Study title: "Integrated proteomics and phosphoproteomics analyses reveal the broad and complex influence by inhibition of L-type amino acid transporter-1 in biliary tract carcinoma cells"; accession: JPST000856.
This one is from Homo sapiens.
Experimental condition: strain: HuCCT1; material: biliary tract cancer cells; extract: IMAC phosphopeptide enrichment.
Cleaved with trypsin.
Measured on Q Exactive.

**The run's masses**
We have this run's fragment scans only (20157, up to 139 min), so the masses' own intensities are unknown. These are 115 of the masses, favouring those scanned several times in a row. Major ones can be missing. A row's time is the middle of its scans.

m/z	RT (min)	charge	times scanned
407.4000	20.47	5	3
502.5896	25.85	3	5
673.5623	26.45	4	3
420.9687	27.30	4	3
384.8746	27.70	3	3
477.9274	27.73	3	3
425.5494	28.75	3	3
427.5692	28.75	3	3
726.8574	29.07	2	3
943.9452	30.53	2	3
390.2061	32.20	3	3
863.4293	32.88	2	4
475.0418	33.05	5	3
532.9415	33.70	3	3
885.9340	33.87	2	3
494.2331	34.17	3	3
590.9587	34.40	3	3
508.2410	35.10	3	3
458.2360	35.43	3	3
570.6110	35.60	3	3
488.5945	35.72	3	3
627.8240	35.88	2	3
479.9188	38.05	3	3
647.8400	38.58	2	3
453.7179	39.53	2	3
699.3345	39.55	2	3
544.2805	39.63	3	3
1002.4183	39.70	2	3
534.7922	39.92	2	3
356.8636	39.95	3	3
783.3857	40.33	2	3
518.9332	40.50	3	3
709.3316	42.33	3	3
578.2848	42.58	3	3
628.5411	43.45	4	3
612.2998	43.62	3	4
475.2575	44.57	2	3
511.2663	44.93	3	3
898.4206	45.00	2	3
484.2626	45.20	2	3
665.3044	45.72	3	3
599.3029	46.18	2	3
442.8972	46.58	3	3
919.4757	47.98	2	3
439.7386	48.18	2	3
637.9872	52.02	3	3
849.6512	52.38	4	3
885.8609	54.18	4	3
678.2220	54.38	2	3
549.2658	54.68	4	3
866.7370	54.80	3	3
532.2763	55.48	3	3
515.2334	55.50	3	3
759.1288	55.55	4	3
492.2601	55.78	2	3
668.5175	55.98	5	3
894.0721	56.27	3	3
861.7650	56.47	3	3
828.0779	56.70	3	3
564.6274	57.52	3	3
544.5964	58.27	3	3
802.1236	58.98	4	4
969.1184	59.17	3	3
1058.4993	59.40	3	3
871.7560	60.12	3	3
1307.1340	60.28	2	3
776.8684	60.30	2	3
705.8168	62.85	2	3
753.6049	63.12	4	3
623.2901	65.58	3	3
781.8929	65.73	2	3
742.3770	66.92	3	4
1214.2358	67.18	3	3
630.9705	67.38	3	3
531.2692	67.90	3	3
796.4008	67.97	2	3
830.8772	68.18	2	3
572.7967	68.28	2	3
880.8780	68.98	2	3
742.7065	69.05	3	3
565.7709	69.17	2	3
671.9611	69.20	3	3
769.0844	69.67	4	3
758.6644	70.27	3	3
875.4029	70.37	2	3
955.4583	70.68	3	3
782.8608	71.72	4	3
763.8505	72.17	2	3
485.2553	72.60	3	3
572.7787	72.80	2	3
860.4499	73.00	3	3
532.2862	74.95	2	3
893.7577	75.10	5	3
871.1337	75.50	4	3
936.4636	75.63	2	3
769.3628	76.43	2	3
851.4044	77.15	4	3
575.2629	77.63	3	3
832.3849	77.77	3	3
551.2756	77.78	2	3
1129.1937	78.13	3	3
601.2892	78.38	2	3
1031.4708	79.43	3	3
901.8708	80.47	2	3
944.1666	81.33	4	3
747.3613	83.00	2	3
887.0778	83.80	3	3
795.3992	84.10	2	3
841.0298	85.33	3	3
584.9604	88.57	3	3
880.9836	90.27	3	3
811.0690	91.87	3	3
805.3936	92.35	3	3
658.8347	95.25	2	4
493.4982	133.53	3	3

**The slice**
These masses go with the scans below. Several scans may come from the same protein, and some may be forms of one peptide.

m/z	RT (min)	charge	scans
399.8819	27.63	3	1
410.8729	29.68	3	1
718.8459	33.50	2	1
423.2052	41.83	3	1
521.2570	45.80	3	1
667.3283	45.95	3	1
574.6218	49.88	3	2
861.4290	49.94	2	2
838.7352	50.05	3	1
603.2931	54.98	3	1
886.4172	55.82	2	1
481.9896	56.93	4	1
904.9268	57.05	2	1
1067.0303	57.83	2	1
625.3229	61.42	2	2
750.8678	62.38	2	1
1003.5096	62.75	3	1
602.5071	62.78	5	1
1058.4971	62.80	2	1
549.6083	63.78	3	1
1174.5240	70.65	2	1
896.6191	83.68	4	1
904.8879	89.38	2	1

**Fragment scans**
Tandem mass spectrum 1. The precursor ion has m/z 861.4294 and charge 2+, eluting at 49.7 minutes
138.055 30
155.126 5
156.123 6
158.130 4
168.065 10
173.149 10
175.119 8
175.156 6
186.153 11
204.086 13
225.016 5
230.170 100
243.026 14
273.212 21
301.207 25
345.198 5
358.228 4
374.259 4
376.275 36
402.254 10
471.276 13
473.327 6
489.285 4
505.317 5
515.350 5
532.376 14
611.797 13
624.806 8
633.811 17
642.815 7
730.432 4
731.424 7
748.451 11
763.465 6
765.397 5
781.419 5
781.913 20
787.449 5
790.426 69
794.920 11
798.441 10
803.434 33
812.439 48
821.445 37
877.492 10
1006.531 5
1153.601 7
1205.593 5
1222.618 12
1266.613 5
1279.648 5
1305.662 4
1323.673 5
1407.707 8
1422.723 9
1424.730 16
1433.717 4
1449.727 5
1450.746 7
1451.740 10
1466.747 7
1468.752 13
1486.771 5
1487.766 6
Interpretation: (tmt)-ATS(ph)FEESERK(tmt) [98%]
From: Rho GTPase-activating protein 29 (ARHGAP29, Q52LW3)
Peak identities:
cleaved tag 230.17
a1 273.21
b1 301.21
a2 374.26
y1 376.28
b2 402.25
b3-H3PO4 471.28
y2-NH3 515.35
y2 532.38
b9-H3PO4 2+ 624.81
y4-H2O 730.43
y4-NH3 731.42
y4 748.45
precursor-H3PO4 2+ 812.44
y5 877.49
y6 1006.53
y7 1153.60
y8-H3PO4 1222.62
y9-H3PO4 1323.67

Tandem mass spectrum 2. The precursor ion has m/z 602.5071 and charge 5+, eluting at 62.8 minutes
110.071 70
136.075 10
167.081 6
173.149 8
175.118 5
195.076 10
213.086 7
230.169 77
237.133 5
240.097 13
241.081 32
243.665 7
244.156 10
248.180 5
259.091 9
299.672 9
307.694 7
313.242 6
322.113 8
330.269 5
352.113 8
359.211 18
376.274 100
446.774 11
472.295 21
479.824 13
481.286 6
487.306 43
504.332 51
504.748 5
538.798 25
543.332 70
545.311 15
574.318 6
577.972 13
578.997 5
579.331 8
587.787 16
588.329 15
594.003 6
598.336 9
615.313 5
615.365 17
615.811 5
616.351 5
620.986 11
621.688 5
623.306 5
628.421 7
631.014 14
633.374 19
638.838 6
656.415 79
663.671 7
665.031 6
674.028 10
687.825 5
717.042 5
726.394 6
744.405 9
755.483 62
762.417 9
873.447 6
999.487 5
Interpretation: (tmt)-EIAIVHS(ph)DAEK(tmt)EQEEEEQK(tmt) [99%]
From: Pinin (PNN, Q9H307)
Peak identities:
immonium H 110.07
cleaved tag 230.17
VH internal 237.13
EE-H2O internal 241.08
y2-NH3 2+ 244.16
EE internal 259.09
b1 359.21
y1 376.27
b6 2+ 446.77
b2 472.30
b7-H3PO4 2+ 481.29
y2-NH3 487.31
y2 504.33
b8-H3PO4 2+ 538.80
b3 543.33
b9-H3PO4 2+ 574.32
b11 3+ 577.97
b8 2+ 587.79
y3-H2O 615.37
y3-NH3 616.35
b12 3+ 620.99
b9 2+ 623.31
a4 628.42
y3 633.37
b10-H3PO4 2+ 638.84
b4 656.42
b13 3+ 663.67
b10 2+ 687.83
y4-H2O 744.41
b5 755.48
y4 762.42
y5-H2O 873.45

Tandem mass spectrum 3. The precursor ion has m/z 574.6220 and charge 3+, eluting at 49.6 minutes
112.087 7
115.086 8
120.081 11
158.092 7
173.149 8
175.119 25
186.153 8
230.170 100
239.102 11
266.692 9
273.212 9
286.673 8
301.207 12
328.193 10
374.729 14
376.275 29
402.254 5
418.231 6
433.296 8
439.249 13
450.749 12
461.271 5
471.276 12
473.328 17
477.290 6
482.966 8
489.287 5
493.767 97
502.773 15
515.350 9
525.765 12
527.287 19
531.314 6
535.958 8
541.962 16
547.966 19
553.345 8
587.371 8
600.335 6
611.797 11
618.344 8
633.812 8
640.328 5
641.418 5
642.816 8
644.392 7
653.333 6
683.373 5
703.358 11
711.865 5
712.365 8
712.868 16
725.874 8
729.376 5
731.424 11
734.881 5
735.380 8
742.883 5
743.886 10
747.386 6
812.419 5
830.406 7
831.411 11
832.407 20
Same neutral mass as scan 1, at another charge and at about the same time. Shared peaks include that scan's b1, b2 and y1.
Interpretation: (tmt)-ATS(ph)FEESERK(tmt) [95%]
From: Rho GTPase-activating protein 29 (ARHGAP29, Q52LW3)
Peak identities:
immonium R-NH3 112.09
immonium F 120.08
cleaved tag 230.17
y2 2+ 266.69
a1 273.21
b1 301.21
y4 2+ 374.73
y1 376.28
b2 402.25
y5 2+ 439.25
b3-H3PO4 471.28
y2-NH3 515.35
precursor-H3PO4 3+ 541.96
b4-H3PO4 618.34
y3-NH3 644.39
y4-NH3 731.42
b5-H3PO4 747.39

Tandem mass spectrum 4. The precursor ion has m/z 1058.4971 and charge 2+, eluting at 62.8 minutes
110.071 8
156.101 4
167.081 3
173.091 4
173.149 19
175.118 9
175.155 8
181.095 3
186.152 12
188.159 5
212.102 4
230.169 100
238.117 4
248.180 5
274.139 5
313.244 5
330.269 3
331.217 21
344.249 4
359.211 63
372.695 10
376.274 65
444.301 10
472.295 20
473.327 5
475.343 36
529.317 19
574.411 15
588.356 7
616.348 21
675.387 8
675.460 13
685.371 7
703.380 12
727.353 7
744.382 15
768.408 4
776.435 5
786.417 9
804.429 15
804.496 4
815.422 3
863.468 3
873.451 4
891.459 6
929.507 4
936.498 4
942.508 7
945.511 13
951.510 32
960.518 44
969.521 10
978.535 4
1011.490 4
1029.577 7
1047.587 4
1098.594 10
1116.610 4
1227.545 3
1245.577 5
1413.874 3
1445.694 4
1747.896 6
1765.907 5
Interpretation: (tmt)-EIGSSTSS(ph)S(ph)SETVVK(tmt) [20%]; else (tmt)-EIGSSTSS(ph)SS(ph)ETVVK(tmt) [15%]; else (tmt)-EIGSSTS(ph)S(ph)SSETVVK(tmt) [15%]; else (tmt)-EIGSSTS(ph)SSS(ph)ETVVK(tmt) [15%]; else another sequence or form [35%]
From: FERM domain-containing protein 6 (FRMD6, Q96NE9), if the peptide is right
Peak identities, assuming the first:
cleaved tag 230.17
a1 331.22
b1 359.21
y1 376.27
a2 444.30
b2 472.30
y2 475.34
b3 529.32
y3 574.41
a4 588.36
b4 616.35
a5 675.39
y4 675.46
b5-H2O 685.37
b5 703.38
a6 776.44
b6-H2O 786.42
b6 804.43
y5 804.50
a7 863.47
b7-H2O 873.45
b7 891.46

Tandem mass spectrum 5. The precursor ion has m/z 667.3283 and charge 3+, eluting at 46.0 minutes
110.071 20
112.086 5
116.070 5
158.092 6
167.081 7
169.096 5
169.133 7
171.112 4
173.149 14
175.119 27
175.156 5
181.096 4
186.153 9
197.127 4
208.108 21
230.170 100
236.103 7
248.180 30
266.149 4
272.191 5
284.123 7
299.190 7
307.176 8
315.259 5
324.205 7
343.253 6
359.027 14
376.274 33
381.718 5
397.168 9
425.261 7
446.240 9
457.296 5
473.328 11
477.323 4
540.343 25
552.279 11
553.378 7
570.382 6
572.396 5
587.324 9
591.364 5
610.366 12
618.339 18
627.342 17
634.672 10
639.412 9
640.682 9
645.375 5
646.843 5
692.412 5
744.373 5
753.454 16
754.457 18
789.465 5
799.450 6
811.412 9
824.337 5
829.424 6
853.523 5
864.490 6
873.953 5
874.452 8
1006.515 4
Interpretation: (tmt)-INSTAT(ph)PDQ(deam)DRDK(tmt) [75%]; else another sequence or form [25%]
From: STE20-like serine/threonine-protein kinase (SLK, Q9H2G2), if the peptide is right
Peak identities:
immonium R-NH3 112.09
cleaved tag 230.17
a1 315.26
y3 2+ 324.21
b1 343.25
y1 376.27
y4 2+ 381.72
y5 2+ 446.24
b2 457.30
y7 2+ 552.28
precursor-H3PO4 3+ 634.67
b4 645.38
b6-H3PO4 799.45
y5-NH3 874.45

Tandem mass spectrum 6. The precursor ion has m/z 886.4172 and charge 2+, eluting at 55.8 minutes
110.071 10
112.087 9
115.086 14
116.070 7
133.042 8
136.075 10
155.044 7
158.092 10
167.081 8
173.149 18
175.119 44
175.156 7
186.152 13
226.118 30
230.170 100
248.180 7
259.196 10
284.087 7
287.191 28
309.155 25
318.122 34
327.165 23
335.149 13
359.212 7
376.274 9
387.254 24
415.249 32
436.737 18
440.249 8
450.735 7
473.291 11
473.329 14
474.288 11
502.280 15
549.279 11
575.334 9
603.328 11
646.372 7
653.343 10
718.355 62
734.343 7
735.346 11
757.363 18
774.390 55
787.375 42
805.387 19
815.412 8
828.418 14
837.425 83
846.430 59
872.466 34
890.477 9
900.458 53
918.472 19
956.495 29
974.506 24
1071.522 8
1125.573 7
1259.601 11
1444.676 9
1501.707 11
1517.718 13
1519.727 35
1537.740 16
Interpretation: (tmt)-GQSTDS(ph)LPQTIC(cam)R [99%]
From: FERM domain-containing protein 6 (FRMD6, Q96NE9)
Peak identities:
immonium R-NH3 112.09
immonium C(cam) 133.04
y1-NH3 158.09
y1 175.12
PQ internal 226.12
cleaved tag 230.17
a1 259.20
b1 287.19
PQT-H2O internal 309.16
y2-NH3 318.12
PQT internal 327.17
y2 335.15
a2 387.25
b2 415.25
LPQT internal 440.25
a3 474.29
b3 502.28
y4 549.28
a4 575.33
b4 603.33
b5 718.36
y6-NH3 757.36
y6 774.39
b6-H3PO4 787.38
precursor-H3PO4 2+ 837.43
b7-H3PO4 900.46
y8-H3PO4 956.50
y9-H3PO4 1071.52
b9-H3PO4 1125.57
y11-H3PO4 1259.60

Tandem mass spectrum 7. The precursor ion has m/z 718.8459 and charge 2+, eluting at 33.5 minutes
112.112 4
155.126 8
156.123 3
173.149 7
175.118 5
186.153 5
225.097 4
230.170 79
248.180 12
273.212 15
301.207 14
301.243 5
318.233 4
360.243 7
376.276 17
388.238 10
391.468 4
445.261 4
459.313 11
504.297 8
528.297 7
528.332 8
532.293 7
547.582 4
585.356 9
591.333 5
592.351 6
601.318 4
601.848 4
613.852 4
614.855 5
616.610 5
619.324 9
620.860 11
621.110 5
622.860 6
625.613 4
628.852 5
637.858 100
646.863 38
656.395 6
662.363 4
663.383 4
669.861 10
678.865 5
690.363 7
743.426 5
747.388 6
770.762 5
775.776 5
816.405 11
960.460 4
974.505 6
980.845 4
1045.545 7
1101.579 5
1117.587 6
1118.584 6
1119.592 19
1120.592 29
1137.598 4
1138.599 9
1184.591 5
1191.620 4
Interpretation: (tmt)-ASGSSAGS(ph)M(ox)K(tmt) [99%]
From: FERM domain-containing protein 6 (FRMD6, Q96NE9)
Peak identities:
cleaved tag 230.17
a1 273.21
b1 301.21
a2 360.24
y1 376.28
b2 388.24
b3 445.26
y2-CH4SO 459.31
a4 504.30
b4 532.29
a5 591.33
b5-H2O 601.32
b5 619.32
a6 662.36
precursor-H3PO4 2+ 669.86
b6 690.36
b7 747.39
b8-H3PO4 816.41

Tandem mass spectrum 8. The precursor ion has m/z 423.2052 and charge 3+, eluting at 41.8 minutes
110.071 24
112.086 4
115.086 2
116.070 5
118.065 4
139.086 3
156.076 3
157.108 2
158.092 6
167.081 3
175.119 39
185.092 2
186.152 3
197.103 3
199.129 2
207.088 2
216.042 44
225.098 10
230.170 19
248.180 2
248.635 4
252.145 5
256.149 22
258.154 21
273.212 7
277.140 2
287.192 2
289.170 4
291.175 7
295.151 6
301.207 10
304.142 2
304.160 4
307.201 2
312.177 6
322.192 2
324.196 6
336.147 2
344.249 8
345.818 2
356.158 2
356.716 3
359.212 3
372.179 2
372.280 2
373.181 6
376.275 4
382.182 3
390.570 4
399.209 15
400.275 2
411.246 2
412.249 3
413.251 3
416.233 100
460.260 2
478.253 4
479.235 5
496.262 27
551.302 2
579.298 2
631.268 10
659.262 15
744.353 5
Interpretation: (tmt)-ADY(ph)IPSHR [99%]
From: Tyrosine-protein phosphatase non-receptor type 14 (PTPN14, Q15678)
Peak identities:
immonium H 110.07
immonium R-NH3 112.09
y1-H2O 157.11
y1-NH3 158.09
PS-H2O internal 167.08
y1 175.12
PS internal 185.09
SH-CO internal 197.10
SH-H2O internal 207.09
immonium Y(ph) 216.04
SH internal 225.10
cleaved tag 230.17
y4 2+ 248.64
a1 273.21
y2-NH3 295.15
b1 301.21
y2 312.18
y3-NH3 382.18
y3 399.21
b2 416.23
y4-H2O 478.25
y4-NH3 479.24
y4 496.26
a3 631.27
b3 659.26

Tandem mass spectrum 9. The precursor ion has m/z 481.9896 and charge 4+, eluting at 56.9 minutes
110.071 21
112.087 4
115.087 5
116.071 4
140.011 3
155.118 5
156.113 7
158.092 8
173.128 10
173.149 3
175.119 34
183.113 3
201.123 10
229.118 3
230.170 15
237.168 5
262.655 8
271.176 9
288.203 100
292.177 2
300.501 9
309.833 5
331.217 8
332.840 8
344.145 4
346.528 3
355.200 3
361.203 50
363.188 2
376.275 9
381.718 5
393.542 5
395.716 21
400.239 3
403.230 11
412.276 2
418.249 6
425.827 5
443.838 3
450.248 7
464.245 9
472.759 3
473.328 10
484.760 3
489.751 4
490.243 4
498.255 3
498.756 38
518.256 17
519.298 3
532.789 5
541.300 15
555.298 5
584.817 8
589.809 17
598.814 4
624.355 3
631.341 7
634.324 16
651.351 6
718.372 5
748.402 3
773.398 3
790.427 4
Interpretation: (tmt)-TSTDRHS(ph)LSLDDIR [99%]
From: FERM domain-containing protein 6 (FRMD6, Q96NE9)
Peak identities:
immonium H 110.07
immonium R-NH3 112.09
y1-NH3 158.09
LS-CO internal 173.13
y1 175.12
LS-H2O internal 183.11
LS internal 201.12
LD internal 229.12
cleaved tag 230.17
y2-NH3 271.18
y2 288.20
b6 3+ 309.83
b1 331.22
LDD internal 344.15
b5 2+ 395.72
b2-H2O 400.24
y3 403.23
b2 418.25
b6 2+ 464.25
b7-H3PO4 2+ 498.76
y4 518.26
b3 519.30
b8-H3PO4 2+ 555.30
b9-H3PO4 2+ 598.81
y5 631.34
b4 634.32
y6 718.37
b5-NH3 773.40
b5 790.43

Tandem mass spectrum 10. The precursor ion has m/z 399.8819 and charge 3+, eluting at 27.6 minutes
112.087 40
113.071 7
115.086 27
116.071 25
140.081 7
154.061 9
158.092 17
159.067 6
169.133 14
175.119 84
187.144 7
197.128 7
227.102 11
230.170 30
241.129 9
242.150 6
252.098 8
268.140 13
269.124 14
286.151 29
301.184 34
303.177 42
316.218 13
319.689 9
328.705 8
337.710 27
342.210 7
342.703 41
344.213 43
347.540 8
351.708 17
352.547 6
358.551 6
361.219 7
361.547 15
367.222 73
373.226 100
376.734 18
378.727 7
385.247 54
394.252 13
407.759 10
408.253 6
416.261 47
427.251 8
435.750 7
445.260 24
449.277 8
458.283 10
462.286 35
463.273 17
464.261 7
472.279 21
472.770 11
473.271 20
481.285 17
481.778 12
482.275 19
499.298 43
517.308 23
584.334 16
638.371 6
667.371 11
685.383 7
Interpretation: (tmt)-NTRT(ph)IQR [99%]
From: STE20-like serine/threonine-protein kinase (SLK, Q9H2G2)
Peak identities:
immonium R-NH3 112.09
y1-NH3 158.09
y1 175.12
cleaved tag 230.17
IQ internal 242.15
y2-NH3 286.15
b3 2+ 301.18
y2 303.18
a1 316.22
b4-H3PO4 2+ 342.70
b1 344.21
precursor-H3PO4 3+ 367.22
y6-H3PO4 2+ 378.73
y3 416.26
b2-H2O 427.25
b2 445.26
b6-H3PO4 2+ 463.27
y4-H3PO4 499.30
b3-NH3 584.33

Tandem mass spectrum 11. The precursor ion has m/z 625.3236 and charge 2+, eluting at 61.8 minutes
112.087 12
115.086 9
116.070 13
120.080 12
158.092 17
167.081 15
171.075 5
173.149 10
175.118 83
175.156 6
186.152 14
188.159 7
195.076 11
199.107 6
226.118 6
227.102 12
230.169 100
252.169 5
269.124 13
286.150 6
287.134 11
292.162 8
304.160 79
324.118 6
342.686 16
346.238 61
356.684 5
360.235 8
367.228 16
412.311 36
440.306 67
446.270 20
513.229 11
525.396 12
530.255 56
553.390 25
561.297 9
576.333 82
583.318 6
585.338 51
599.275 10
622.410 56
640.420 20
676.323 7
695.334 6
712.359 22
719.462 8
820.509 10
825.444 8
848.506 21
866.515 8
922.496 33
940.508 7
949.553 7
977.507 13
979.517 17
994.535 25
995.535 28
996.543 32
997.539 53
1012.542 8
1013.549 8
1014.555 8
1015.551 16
Interpretation: (tmt)-PLLS(ph)PEER [99%]
From: Rho GTPase-activating protein 29 (ARHGAP29, Q52LW3)
Peak identities:
immonium R-NH3 112.09
y1-NH3 158.09
y1 175.12
PE-CO internal 199.11
PE internal 227.10
cleaved tag 230.17
y2-H2O 286.15
y2-NH3 287.13
y2 304.16
y6-H3PO4 2+ 356.68
a2 412.31
b2 440.31
y4-NH3 513.23
a3 525.40
y4 530.26
b3 553.39
precursor-H3PO4 2+ 576.33
y5-H3PO4 599.28
b4-H3PO4 622.41
y6-H3PO4 712.36
b5-H3PO4 719.46
y7-H3PO4 825.44
b6-H3PO4 848.51

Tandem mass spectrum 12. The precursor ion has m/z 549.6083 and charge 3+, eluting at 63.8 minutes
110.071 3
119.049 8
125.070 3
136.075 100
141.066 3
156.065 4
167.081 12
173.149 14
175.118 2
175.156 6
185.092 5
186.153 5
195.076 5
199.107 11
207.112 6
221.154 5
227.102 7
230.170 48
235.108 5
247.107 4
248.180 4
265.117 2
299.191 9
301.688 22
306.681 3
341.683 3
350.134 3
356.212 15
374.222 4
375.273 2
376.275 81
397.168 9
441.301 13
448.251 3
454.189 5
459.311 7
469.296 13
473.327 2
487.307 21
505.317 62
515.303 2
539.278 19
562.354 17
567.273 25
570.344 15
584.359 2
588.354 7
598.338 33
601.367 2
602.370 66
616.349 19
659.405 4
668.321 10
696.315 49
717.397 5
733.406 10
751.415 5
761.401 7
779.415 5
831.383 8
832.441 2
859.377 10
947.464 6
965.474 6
Interpretation: (tmt)-S(ph)GLEYADPEK(tmt) [99%]
From: Caveolin-2 (CAV2, P51636)
Peak identities:
immonium Y 136.08
PE-CO internal 199.11
YA-CO internal 207.11
PE internal 227.10
cleaved tag 230.17
YA internal 235.11
y3 2+ 301.69
YAD internal 350.13
b2-H3PO4 356.21
y1 376.28
b1 397.17
b2 454.19
b3-H3PO4 469.30
y2-H2O 487.31
y2 505.32
a3 539.28
b3 567.27
y3-H2O 584.36
b4-H3PO4 598.34
y3 602.37
a4 668.32
b4 696.32
y4 717.40
b5-H3PO4 761.40
a5 831.38
b6-H3PO4 832.44
b5 859.38
b7-H3PO4 947.46

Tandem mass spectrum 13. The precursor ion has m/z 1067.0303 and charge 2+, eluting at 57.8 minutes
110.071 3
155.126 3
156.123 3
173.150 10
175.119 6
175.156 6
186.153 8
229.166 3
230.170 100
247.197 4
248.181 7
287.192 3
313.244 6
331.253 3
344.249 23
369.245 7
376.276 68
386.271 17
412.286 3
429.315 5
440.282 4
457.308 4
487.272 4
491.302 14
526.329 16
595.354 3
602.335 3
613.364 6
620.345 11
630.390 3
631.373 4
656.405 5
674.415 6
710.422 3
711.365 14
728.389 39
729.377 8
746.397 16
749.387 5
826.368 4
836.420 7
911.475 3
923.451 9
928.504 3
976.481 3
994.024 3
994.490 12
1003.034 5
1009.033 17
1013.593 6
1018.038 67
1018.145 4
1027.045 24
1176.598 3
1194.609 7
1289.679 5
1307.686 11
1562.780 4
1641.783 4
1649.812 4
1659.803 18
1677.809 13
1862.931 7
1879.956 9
Interpretation: (tmt)-RASSDLS(ph)IASSEEDK(tmt) [90%]; else (tmt)-RAS(ph)SDLSIASSEEDK(tmt) [5%]
From: STE20-like serine/threonine-protein kinase (SLK, Q9H2G2)
Peak identities, assuming the first:
cleaved tag 230.17
y1 376.28
b1 386.27
a2 429.32
b2-NH3 440.28
b2 457.31
y2 491.30
b3-H2O 526.33
y3-H2O 602.34
b4-H2O 613.36
y3 620.35
b4 631.37
b5-H2O 728.39
b5-NH3 729.38
b5 746.40
y4 749.39
y5 836.42
y6 923.45
b7-H3PO4 928.50
y7-H2O 976.48
y7 994.49
precursor-H3PO4 2+ 1018.04
y9-H3PO4 1176.60
y10-H3PO4 1289.68
y14-H3PO4 1649.81
b14-H3PO4 1659.80

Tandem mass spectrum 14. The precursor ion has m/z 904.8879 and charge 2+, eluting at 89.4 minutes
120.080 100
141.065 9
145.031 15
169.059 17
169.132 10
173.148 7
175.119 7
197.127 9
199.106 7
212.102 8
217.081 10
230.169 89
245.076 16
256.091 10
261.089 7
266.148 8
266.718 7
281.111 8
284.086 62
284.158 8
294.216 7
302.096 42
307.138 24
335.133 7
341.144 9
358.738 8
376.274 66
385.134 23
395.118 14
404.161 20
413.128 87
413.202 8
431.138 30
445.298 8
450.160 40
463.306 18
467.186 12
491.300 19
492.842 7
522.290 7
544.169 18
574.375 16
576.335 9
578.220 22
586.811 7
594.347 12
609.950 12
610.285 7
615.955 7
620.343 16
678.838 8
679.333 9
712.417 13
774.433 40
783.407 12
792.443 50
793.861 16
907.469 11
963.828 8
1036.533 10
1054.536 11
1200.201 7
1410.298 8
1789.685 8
Interpretation: (ac)-S(ph)GDEMIFDPTMSK(tmt) [99%]
From: Eukaryotic translation initiation factor 2 subunit 2 (EIF2S2, P20042)
Peak identities:
immonium F 120.08
b2-H3PO4 169.06
PT internal 199.11
DE-CO internal 217.08
cleaved tag 230.17
DE internal 245.08
EM internal 261.09
b3-H3PO4 284.09
GDE internal 302.10
y1 376.27
b4-H3PO4 413.13
y2-H2O 445.30
y2 463.31
b5-H3PO4 544.17
y3-H2O 576.34
y3 594.35
y5-H2O 774.43
y5 792.44
y6 907.47
y7-H2O 1036.53
y7 1054.54

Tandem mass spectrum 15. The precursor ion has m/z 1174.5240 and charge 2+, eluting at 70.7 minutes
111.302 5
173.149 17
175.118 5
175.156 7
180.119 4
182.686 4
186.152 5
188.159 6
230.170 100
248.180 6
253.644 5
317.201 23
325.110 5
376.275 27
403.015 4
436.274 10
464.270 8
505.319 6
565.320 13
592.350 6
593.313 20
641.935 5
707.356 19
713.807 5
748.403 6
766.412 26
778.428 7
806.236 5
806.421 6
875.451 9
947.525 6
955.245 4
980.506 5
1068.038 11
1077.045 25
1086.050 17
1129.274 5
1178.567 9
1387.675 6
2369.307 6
Interpretation: (tmt)-SFENVS(ph)VES(ph)VDSSSEK(tmt) [99%]
From: Rho GTPase-activating protein 29 (ARHGAP29, Q52LW3)
Peak identities:
cleaved tag 230.17
b1 317.20
y1 376.28
a2 436.27
b2 464.27
y2 505.32
a3 565.32
y3 592.35
b3 593.31
b4 707.36
y5-H2O 748.40
y5 766.41
a5 778.43
b5 806.42
b6-H3PO4 875.45
y7 980.51
y9-H3PO4 1178.57

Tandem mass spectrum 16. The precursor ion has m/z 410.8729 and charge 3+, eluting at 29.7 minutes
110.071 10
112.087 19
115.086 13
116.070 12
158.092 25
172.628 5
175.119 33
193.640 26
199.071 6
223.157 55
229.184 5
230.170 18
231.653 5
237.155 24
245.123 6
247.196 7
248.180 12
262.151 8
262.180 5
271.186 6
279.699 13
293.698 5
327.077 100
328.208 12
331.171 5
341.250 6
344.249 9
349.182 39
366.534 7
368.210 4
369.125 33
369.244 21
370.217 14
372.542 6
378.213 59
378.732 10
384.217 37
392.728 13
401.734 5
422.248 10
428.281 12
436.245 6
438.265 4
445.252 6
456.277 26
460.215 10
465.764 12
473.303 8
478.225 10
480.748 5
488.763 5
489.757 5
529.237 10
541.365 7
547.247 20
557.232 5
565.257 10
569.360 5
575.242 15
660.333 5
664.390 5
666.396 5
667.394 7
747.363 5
Interpretation: (tmt)-RSIS(ph)ESSR [99%]
From: Pinin (PNN, Q9H307)
Peak identities:
immonium R-NH3 112.09
y1-NH3 158.09
y1 175.12
b1 2+ 193.64
cleaved tag 230.17
b2 2+ 237.16
y2-NH3 245.12
y2 262.15
b3 2+ 293.70
b4-H3PO4 2+ 328.21
y3-H2O 331.17
y3 349.18
precursor-H3PO4 3+ 378.21
b5-H3PO4 2+ 392.73
b6-H3PO4 2+ 436.25
b2-NH3 456.28
y4-H2O 460.22
b2 473.30
y4 478.23
y5-H3PO4 547.25
b3-NH3 569.36
y6-H3PO4 660.33
y7-H3PO4 747.36

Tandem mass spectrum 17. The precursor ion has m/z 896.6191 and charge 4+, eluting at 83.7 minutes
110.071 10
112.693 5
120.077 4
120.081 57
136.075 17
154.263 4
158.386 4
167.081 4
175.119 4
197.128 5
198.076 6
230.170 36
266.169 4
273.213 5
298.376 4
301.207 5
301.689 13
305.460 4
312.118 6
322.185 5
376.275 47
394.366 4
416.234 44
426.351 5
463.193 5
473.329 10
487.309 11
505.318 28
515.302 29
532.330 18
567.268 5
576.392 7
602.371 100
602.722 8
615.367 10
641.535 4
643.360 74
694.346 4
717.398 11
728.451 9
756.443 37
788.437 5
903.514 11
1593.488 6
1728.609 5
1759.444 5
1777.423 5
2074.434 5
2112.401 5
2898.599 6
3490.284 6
Interpretation: (tmt)-ADVQLFM(ox)DDDS(ph)YS(ph)HHS(ph)GLEYADPEK(tmt) [15%]; else (tmt)-ADVQLFM(ox)DDDS(ph)YSHHS(ph)GLEY(ph)ADPEK(tmt) [10%]; else (tmt)-ADVQLFM(ox)DDDSYS(ph)HHS(ph)GLEY(ph)ADPEK(tmt) [10%]; else (tmt)-ADVQLFM(ox)DDDS(ph)YS(ph)HHSGLEY(ph)ADPEK(tmt) [10%]; else another sequence or form [55%]
From: Caveolin-2 (CAV2, P51636), if the peptide is right
Peak identities, assuming the first:
immonium H 110.07
immonium F 120.08
immonium Y 136.08
cleaved tag 230.17
a1 273.21
b1 301.21
y3 2+ 301.69
y1 376.28
b2 416.23
a3 487.31
y2 505.32
b3 515.30
y3 602.37
a4 615.37
b4 643.36
y4 717.40
a5 728.45
b5 756.44
y5 788.44
b6 903.51

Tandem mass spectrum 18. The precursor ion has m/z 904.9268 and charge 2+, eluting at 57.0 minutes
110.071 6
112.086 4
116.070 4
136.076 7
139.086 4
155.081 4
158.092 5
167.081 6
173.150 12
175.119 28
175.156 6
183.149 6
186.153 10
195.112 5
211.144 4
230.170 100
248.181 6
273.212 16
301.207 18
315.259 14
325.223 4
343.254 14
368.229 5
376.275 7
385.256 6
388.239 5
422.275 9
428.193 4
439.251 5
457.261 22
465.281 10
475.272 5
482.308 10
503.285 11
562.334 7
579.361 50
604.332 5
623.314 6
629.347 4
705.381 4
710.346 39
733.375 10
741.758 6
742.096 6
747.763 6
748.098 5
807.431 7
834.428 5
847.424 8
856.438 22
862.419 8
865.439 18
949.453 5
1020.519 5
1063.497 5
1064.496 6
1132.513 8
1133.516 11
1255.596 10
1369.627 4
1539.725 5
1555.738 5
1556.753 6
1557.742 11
Interpretation: (tmt)-IC(cam)TEQ(deam)S(ph)NSPPPIR [75%]; else (tmt)-IC(cam)TEQSNS(ph)PPPIR at M+1 [5%]; else another sequence or form [20%]
From: Tyrosine-protein phosphatase non-receptor type 14 (PTPN14, Q15678)
Peak identities, assuming the first:
immonium R-NH3 112.09
y1-NH3 158.09
y1 175.12
cleaved tag 230.17
a1 315.26
b1 343.25
y3-NH3 368.23
y3 385.26
y4-NH3 465.28
y4 482.31
b2 503.29
y5-NH3 562.33
y5 579.36
b3 604.33
a4 705.38
b4 733.38
a5 834.43
b5 862.42
b8-H3PO4 1132.51

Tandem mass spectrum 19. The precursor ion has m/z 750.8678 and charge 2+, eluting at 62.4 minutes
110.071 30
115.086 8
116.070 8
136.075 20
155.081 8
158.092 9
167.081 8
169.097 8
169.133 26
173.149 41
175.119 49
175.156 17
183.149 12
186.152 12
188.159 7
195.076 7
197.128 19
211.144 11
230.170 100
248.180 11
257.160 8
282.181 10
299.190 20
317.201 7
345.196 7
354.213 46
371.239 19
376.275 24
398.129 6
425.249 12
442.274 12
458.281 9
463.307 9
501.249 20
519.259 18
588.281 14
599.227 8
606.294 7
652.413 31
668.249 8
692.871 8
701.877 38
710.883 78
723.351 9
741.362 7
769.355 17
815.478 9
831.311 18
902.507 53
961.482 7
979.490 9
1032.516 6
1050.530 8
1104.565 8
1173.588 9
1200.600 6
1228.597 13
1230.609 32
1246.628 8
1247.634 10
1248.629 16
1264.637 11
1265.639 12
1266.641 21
Interpretation: (tmt)-S(ph)SDSYPLAPVR [80%]; else (tmt)-SS(ph)DSYPLAPVR [15%]
From: Rho GTPase-activating protein 29 (ARHGAP29, Q52LW3)
Peak identities, assuming the first:
immonium Y 136.08
y1-NH3 158.09
y1 175.12
cleaved tag 230.17
y2-NH3 257.16
PLA internal 282.18
y3-NH3 354.21
y3 371.24
y4-NH3 425.25
y4 442.27
b3-H3PO4 501.25
b4-H3PO4 588.28
b3 599.23
y6 652.41
b4-H2O 668.25
precursor-H3PO4 2+ 701.88
y7 815.48
b5-H2O 831.31
y8 902.51
b7-H3PO4 961.48
b8-H3PO4 1032.52
y10 1104.57

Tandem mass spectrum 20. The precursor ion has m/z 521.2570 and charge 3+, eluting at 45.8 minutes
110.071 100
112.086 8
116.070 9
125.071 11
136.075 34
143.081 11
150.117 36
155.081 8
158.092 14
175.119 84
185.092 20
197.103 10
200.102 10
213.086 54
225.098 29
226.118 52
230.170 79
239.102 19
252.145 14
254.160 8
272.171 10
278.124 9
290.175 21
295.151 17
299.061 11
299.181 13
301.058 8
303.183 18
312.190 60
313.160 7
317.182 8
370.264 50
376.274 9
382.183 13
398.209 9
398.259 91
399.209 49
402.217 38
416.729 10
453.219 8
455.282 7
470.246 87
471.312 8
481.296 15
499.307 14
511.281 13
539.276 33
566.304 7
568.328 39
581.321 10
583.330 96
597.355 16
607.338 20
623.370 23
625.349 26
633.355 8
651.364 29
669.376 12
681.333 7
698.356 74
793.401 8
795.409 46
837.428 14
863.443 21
Interpretation: (tmt)-PATS(ph)TPDLASHR [50%]; else (tmt)-PATST(ph)PDLASHR [45%]
From: Tyrosine-protein phosphatase non-receptor type 14 (PTPN14, Q15678)
Peak identities, assuming the first:
immonium H 110.07
immonium R-NH3 112.09
y1-NH3 158.09
y1 175.12
PD-CO internal 185.09
SH-CO internal 197.10
PD internal 213.09
SH internal 225.10
cleaved tag 230.17
y2-NH3 295.15
a2 370.26
y3-NH3 382.18
y7 2+ 398.21
b2 398.26
y3 399.21
y4-NH3 453.22
y4 470.25
a3 471.31
b3-H2O 481.30
b3 499.31
y5-NH3 566.30
b4-H3PO4 568.33
y5 583.33
b5-H3PO4 669.38
y6-NH3 681.33
y6 698.36
y7 795.41

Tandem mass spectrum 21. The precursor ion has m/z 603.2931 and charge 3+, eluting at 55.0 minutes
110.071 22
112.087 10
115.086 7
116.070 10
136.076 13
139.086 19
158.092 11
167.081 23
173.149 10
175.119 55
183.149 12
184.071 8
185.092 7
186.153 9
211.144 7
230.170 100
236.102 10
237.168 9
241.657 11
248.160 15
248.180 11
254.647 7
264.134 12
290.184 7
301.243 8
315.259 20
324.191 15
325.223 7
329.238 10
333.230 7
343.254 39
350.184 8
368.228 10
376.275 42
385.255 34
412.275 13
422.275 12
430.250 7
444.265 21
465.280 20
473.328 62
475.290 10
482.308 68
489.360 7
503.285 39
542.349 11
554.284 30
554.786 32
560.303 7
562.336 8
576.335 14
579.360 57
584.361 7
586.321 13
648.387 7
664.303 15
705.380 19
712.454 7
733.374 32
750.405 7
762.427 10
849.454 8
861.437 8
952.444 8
Interpretation: (tmt)-IC(cam)TEQSNS(ph)PPPIR [98%]
From: Tyrosine-protein phosphatase non-receptor type 14 (PTPN14, Q15678)
Peak identities:
immonium R-NH3 112.09
y1-NH3 158.09
y1 175.12
PI-CO internal 183.15
PI internal 211.14
cleaved tag 230.17
y4 2+ 241.66
y5 2+ 290.18
a1 315.26
b1 343.25
y3-NH3 368.23
y3 385.26
y4-NH3 465.28
a2 475.29
y4 482.31
b2 503.29
y5-NH3 562.34
a3 576.34
y5 579.36
b3-H2O 586.32
y6-H3PO4 648.39
a4 705.38
b4 733.37
y7-H3PO4 762.43
y8-H3PO4 849.45
b5 861.44

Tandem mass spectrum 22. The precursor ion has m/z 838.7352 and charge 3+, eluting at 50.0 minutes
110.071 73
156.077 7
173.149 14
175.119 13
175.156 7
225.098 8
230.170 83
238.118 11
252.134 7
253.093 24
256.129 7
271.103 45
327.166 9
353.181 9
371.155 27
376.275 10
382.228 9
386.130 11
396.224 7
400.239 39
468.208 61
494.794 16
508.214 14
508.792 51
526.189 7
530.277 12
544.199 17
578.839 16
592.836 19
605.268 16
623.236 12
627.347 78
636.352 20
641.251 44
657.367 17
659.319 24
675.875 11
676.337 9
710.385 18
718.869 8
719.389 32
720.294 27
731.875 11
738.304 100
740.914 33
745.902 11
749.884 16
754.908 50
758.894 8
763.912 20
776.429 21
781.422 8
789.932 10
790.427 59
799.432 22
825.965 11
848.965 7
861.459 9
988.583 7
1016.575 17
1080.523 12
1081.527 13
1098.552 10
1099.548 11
Interpretation: (tmt)-GNEEK(tmt)PAS(ph)PSAAVPPGTDHD [95%]
From: Rho GTPase-activating protein 29 (ARHGAP29, Q52LW3)
Peak identities:
immonium H 110.07
cleaved tag 230.17
PSA-H2O internal 238.12
PPG internal 252.13
y2-H2O 253.09
PSA internal 256.13
y2 271.10
PSAA internal 327.17
PPGT internal 353.18
PGTD internal 371.16
y3 386.13
PPGTD internal 468.21
PGTDH internal 508.21
b5 2+ 508.79
y5-H2O 526.19
b3 530.28
y5 544.20
b7 2+ 592.84
PPGTDH internal 605.27
y6-H2O 623.24
b8-H3PO4 2+ 627.35
y6 641.25
b4 659.32
b9-H3PO4 2+ 675.88
b8 2+ 676.34
b10-H3PO4 2+ 719.39
y7-H2O 720.29
y7 738.30
b11-H3PO4 2+ 754.91
b12-H3PO4 2+ 790.43
a5 988.58
b5 1016.58

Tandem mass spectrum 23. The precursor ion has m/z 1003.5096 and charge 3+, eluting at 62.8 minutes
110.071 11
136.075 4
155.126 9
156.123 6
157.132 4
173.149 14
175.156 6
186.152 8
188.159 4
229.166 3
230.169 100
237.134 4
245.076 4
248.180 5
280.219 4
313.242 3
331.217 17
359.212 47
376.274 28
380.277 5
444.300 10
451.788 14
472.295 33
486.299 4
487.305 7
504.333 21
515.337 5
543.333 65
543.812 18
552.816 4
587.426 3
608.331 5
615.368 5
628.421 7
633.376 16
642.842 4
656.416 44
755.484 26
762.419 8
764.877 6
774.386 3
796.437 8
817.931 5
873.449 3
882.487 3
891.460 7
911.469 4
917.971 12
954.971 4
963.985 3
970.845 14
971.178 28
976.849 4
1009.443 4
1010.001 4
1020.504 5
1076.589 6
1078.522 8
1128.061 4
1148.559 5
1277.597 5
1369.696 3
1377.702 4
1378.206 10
The same neutral mass as scan 2, in a different charge state and at about the same time. The peaks in common include that scan's b2, b3, b4, b5, y1, y2, y3 and y4.
Interpretation: (tmt)-EIAIVHS(ph)DAEK(tmt)EQEEEEQK(tmt) [99%]
From: Pinin (PNN, Q9H307)
Peak identities:
immonium H 110.07
cleaved tag 230.17
VH internal 237.13
a1 331.22
b1 359.21
y1 376.27
a2 444.30
b2 472.30
y2-NH3 487.31
y2 504.33
a3 515.34
b3 543.33
y3-H2O 615.37
a4 628.42
y3 633.38
b4 656.42
b5 755.48
y4 762.42
y9 2+ 817.93
y5-H2O 873.45
y5 891.46
y11 2+ 917.97
precursor-H3PO4 3+ 970.85
precursor-H3PO4 3+ isotope 971.18
y13-H3PO4 2+ 1010.00
y6 1020.50
b8-H3PO4 1076.59
y14-H3PO4 2+ 1078.52
y15-H3PO4 2+ 1128.06
y7 1148.56
y8 1277.60

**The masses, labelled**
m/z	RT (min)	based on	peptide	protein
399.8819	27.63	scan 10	(tmt)-NTRT(ph)IQR	SLK
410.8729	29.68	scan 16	(tmt)-RSIS(ph)ESSR	PNN
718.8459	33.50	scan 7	(tmt)-ASGSSAGS(ph)M(ox)K(tmt)	FRMD6
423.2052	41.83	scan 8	(tmt)-ADY(ph)IPSHR	PTPN14
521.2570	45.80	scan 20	(tmt)-PATS(ph)TPDLASHR (site uncertain)	PTPN14
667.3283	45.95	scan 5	(tmt)-INSTAT(ph)PDQ(deam)DRDK(tmt) (uncertain)	SLK, if the peptide is right
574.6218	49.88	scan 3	(tmt)-ATS(ph)FEESERK(tmt)	ARHGAP29
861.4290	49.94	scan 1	(tmt)-ATS(ph)FEESERK(tmt)	ARHGAP29
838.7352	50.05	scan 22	(tmt)-GNEEK(tmt)PAS(ph)PSAAVPPGTDHD	ARHGAP29
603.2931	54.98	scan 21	(tmt)-IC(cam)TEQSNS(ph)PPPIR	PTPN14
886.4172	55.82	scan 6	(tmt)-GQSTDS(ph)LPQTIC(cam)R	FRMD6
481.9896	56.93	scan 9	(tmt)-TSTDRHS(ph)LSLDDIR	FRMD6
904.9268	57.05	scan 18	(tmt)-IC(cam)TEQ(deam)S(ph)NSPPPIR (modification uncertain)	PTPN14
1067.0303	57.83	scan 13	(tmt)-RASSDLS(ph)IASSEEDK(tmt) (site uncertain)	SLK
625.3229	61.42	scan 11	(tmt)-PLLS(ph)PEER	ARHGAP29
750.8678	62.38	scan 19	(tmt)-S(ph)SDSYPLAPVR (site uncertain)	ARHGAP29
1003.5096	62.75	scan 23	(tmt)-EIAIVHS(ph)DAEK(tmt)EQEEEEQK(tmt)	PNN
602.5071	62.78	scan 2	(tmt)-EIAIVHS(ph)DAEK(tmt)EQEEEEQK(tmt)	PNN
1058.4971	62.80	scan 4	(tmt)-EIGSSTSS(ph)S(ph)SETVVK(tmt) (only a guess)	FRMD6, if the peptide is right
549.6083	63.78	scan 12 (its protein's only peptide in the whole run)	(tmt)-S(ph)GLEYADPEK(tmt)	CAV2 (rests on one peptide)
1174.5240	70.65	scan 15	(tmt)-SFENVS(ph)VES(ph)VDSSSEK(tmt)	ARHGAP29
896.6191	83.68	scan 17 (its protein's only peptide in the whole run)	(tmt)-ADVQLFM(ox)DDDS(ph)YS(ph)HHS(ph)GLEYADPEK(tmt) (only a guess)	CAV2, if the peptide is right (rests on one peptide)
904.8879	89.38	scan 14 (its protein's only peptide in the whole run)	(ac)-S(ph)GDEMIFDPTMSK(tmt)	EIF2S2 (rests on one peptide)

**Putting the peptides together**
- Scans 1, 3, 11, 15, 19 and 22: 5 peptides of Rho GTPase-activating protein 29 (ARHGAP29, Q52LW3). These scans cover residues 171-186, 910-917, 947-956, 1143-1153 and 1178-1197 of its 1261 residues.
- Scans 2, 16 and 23: 2 peptides of Pinin (PNN, Q9H307). These scans cover residues 341-359 and 689-696 of its 717 residues.
- Scans 6, 7 and 9: 3 peptides of FERM domain-containing protein 6 (FRMD6, Q96NE9). These scans cover residues 368-377, 520-532 and 536-549 of its 622 residues. Scan 4 may belong here too.
- Scans 8, 18, 20 and 21: 3 peptides of Tyrosine-protein phosphatase non-receptor type 14 (PTPN14, Q15678). These scans cover residues 307-319, 423-430 and 575-586 of its 1187 residues.
- Scans 10 and 13: 2 peptides of STE20-like serine/threonine-protein kinase (SLK, Q9H2G2). These scans cover residues 180-186 and 338-352 of its 1235 residues. Scan 5 may belong here too.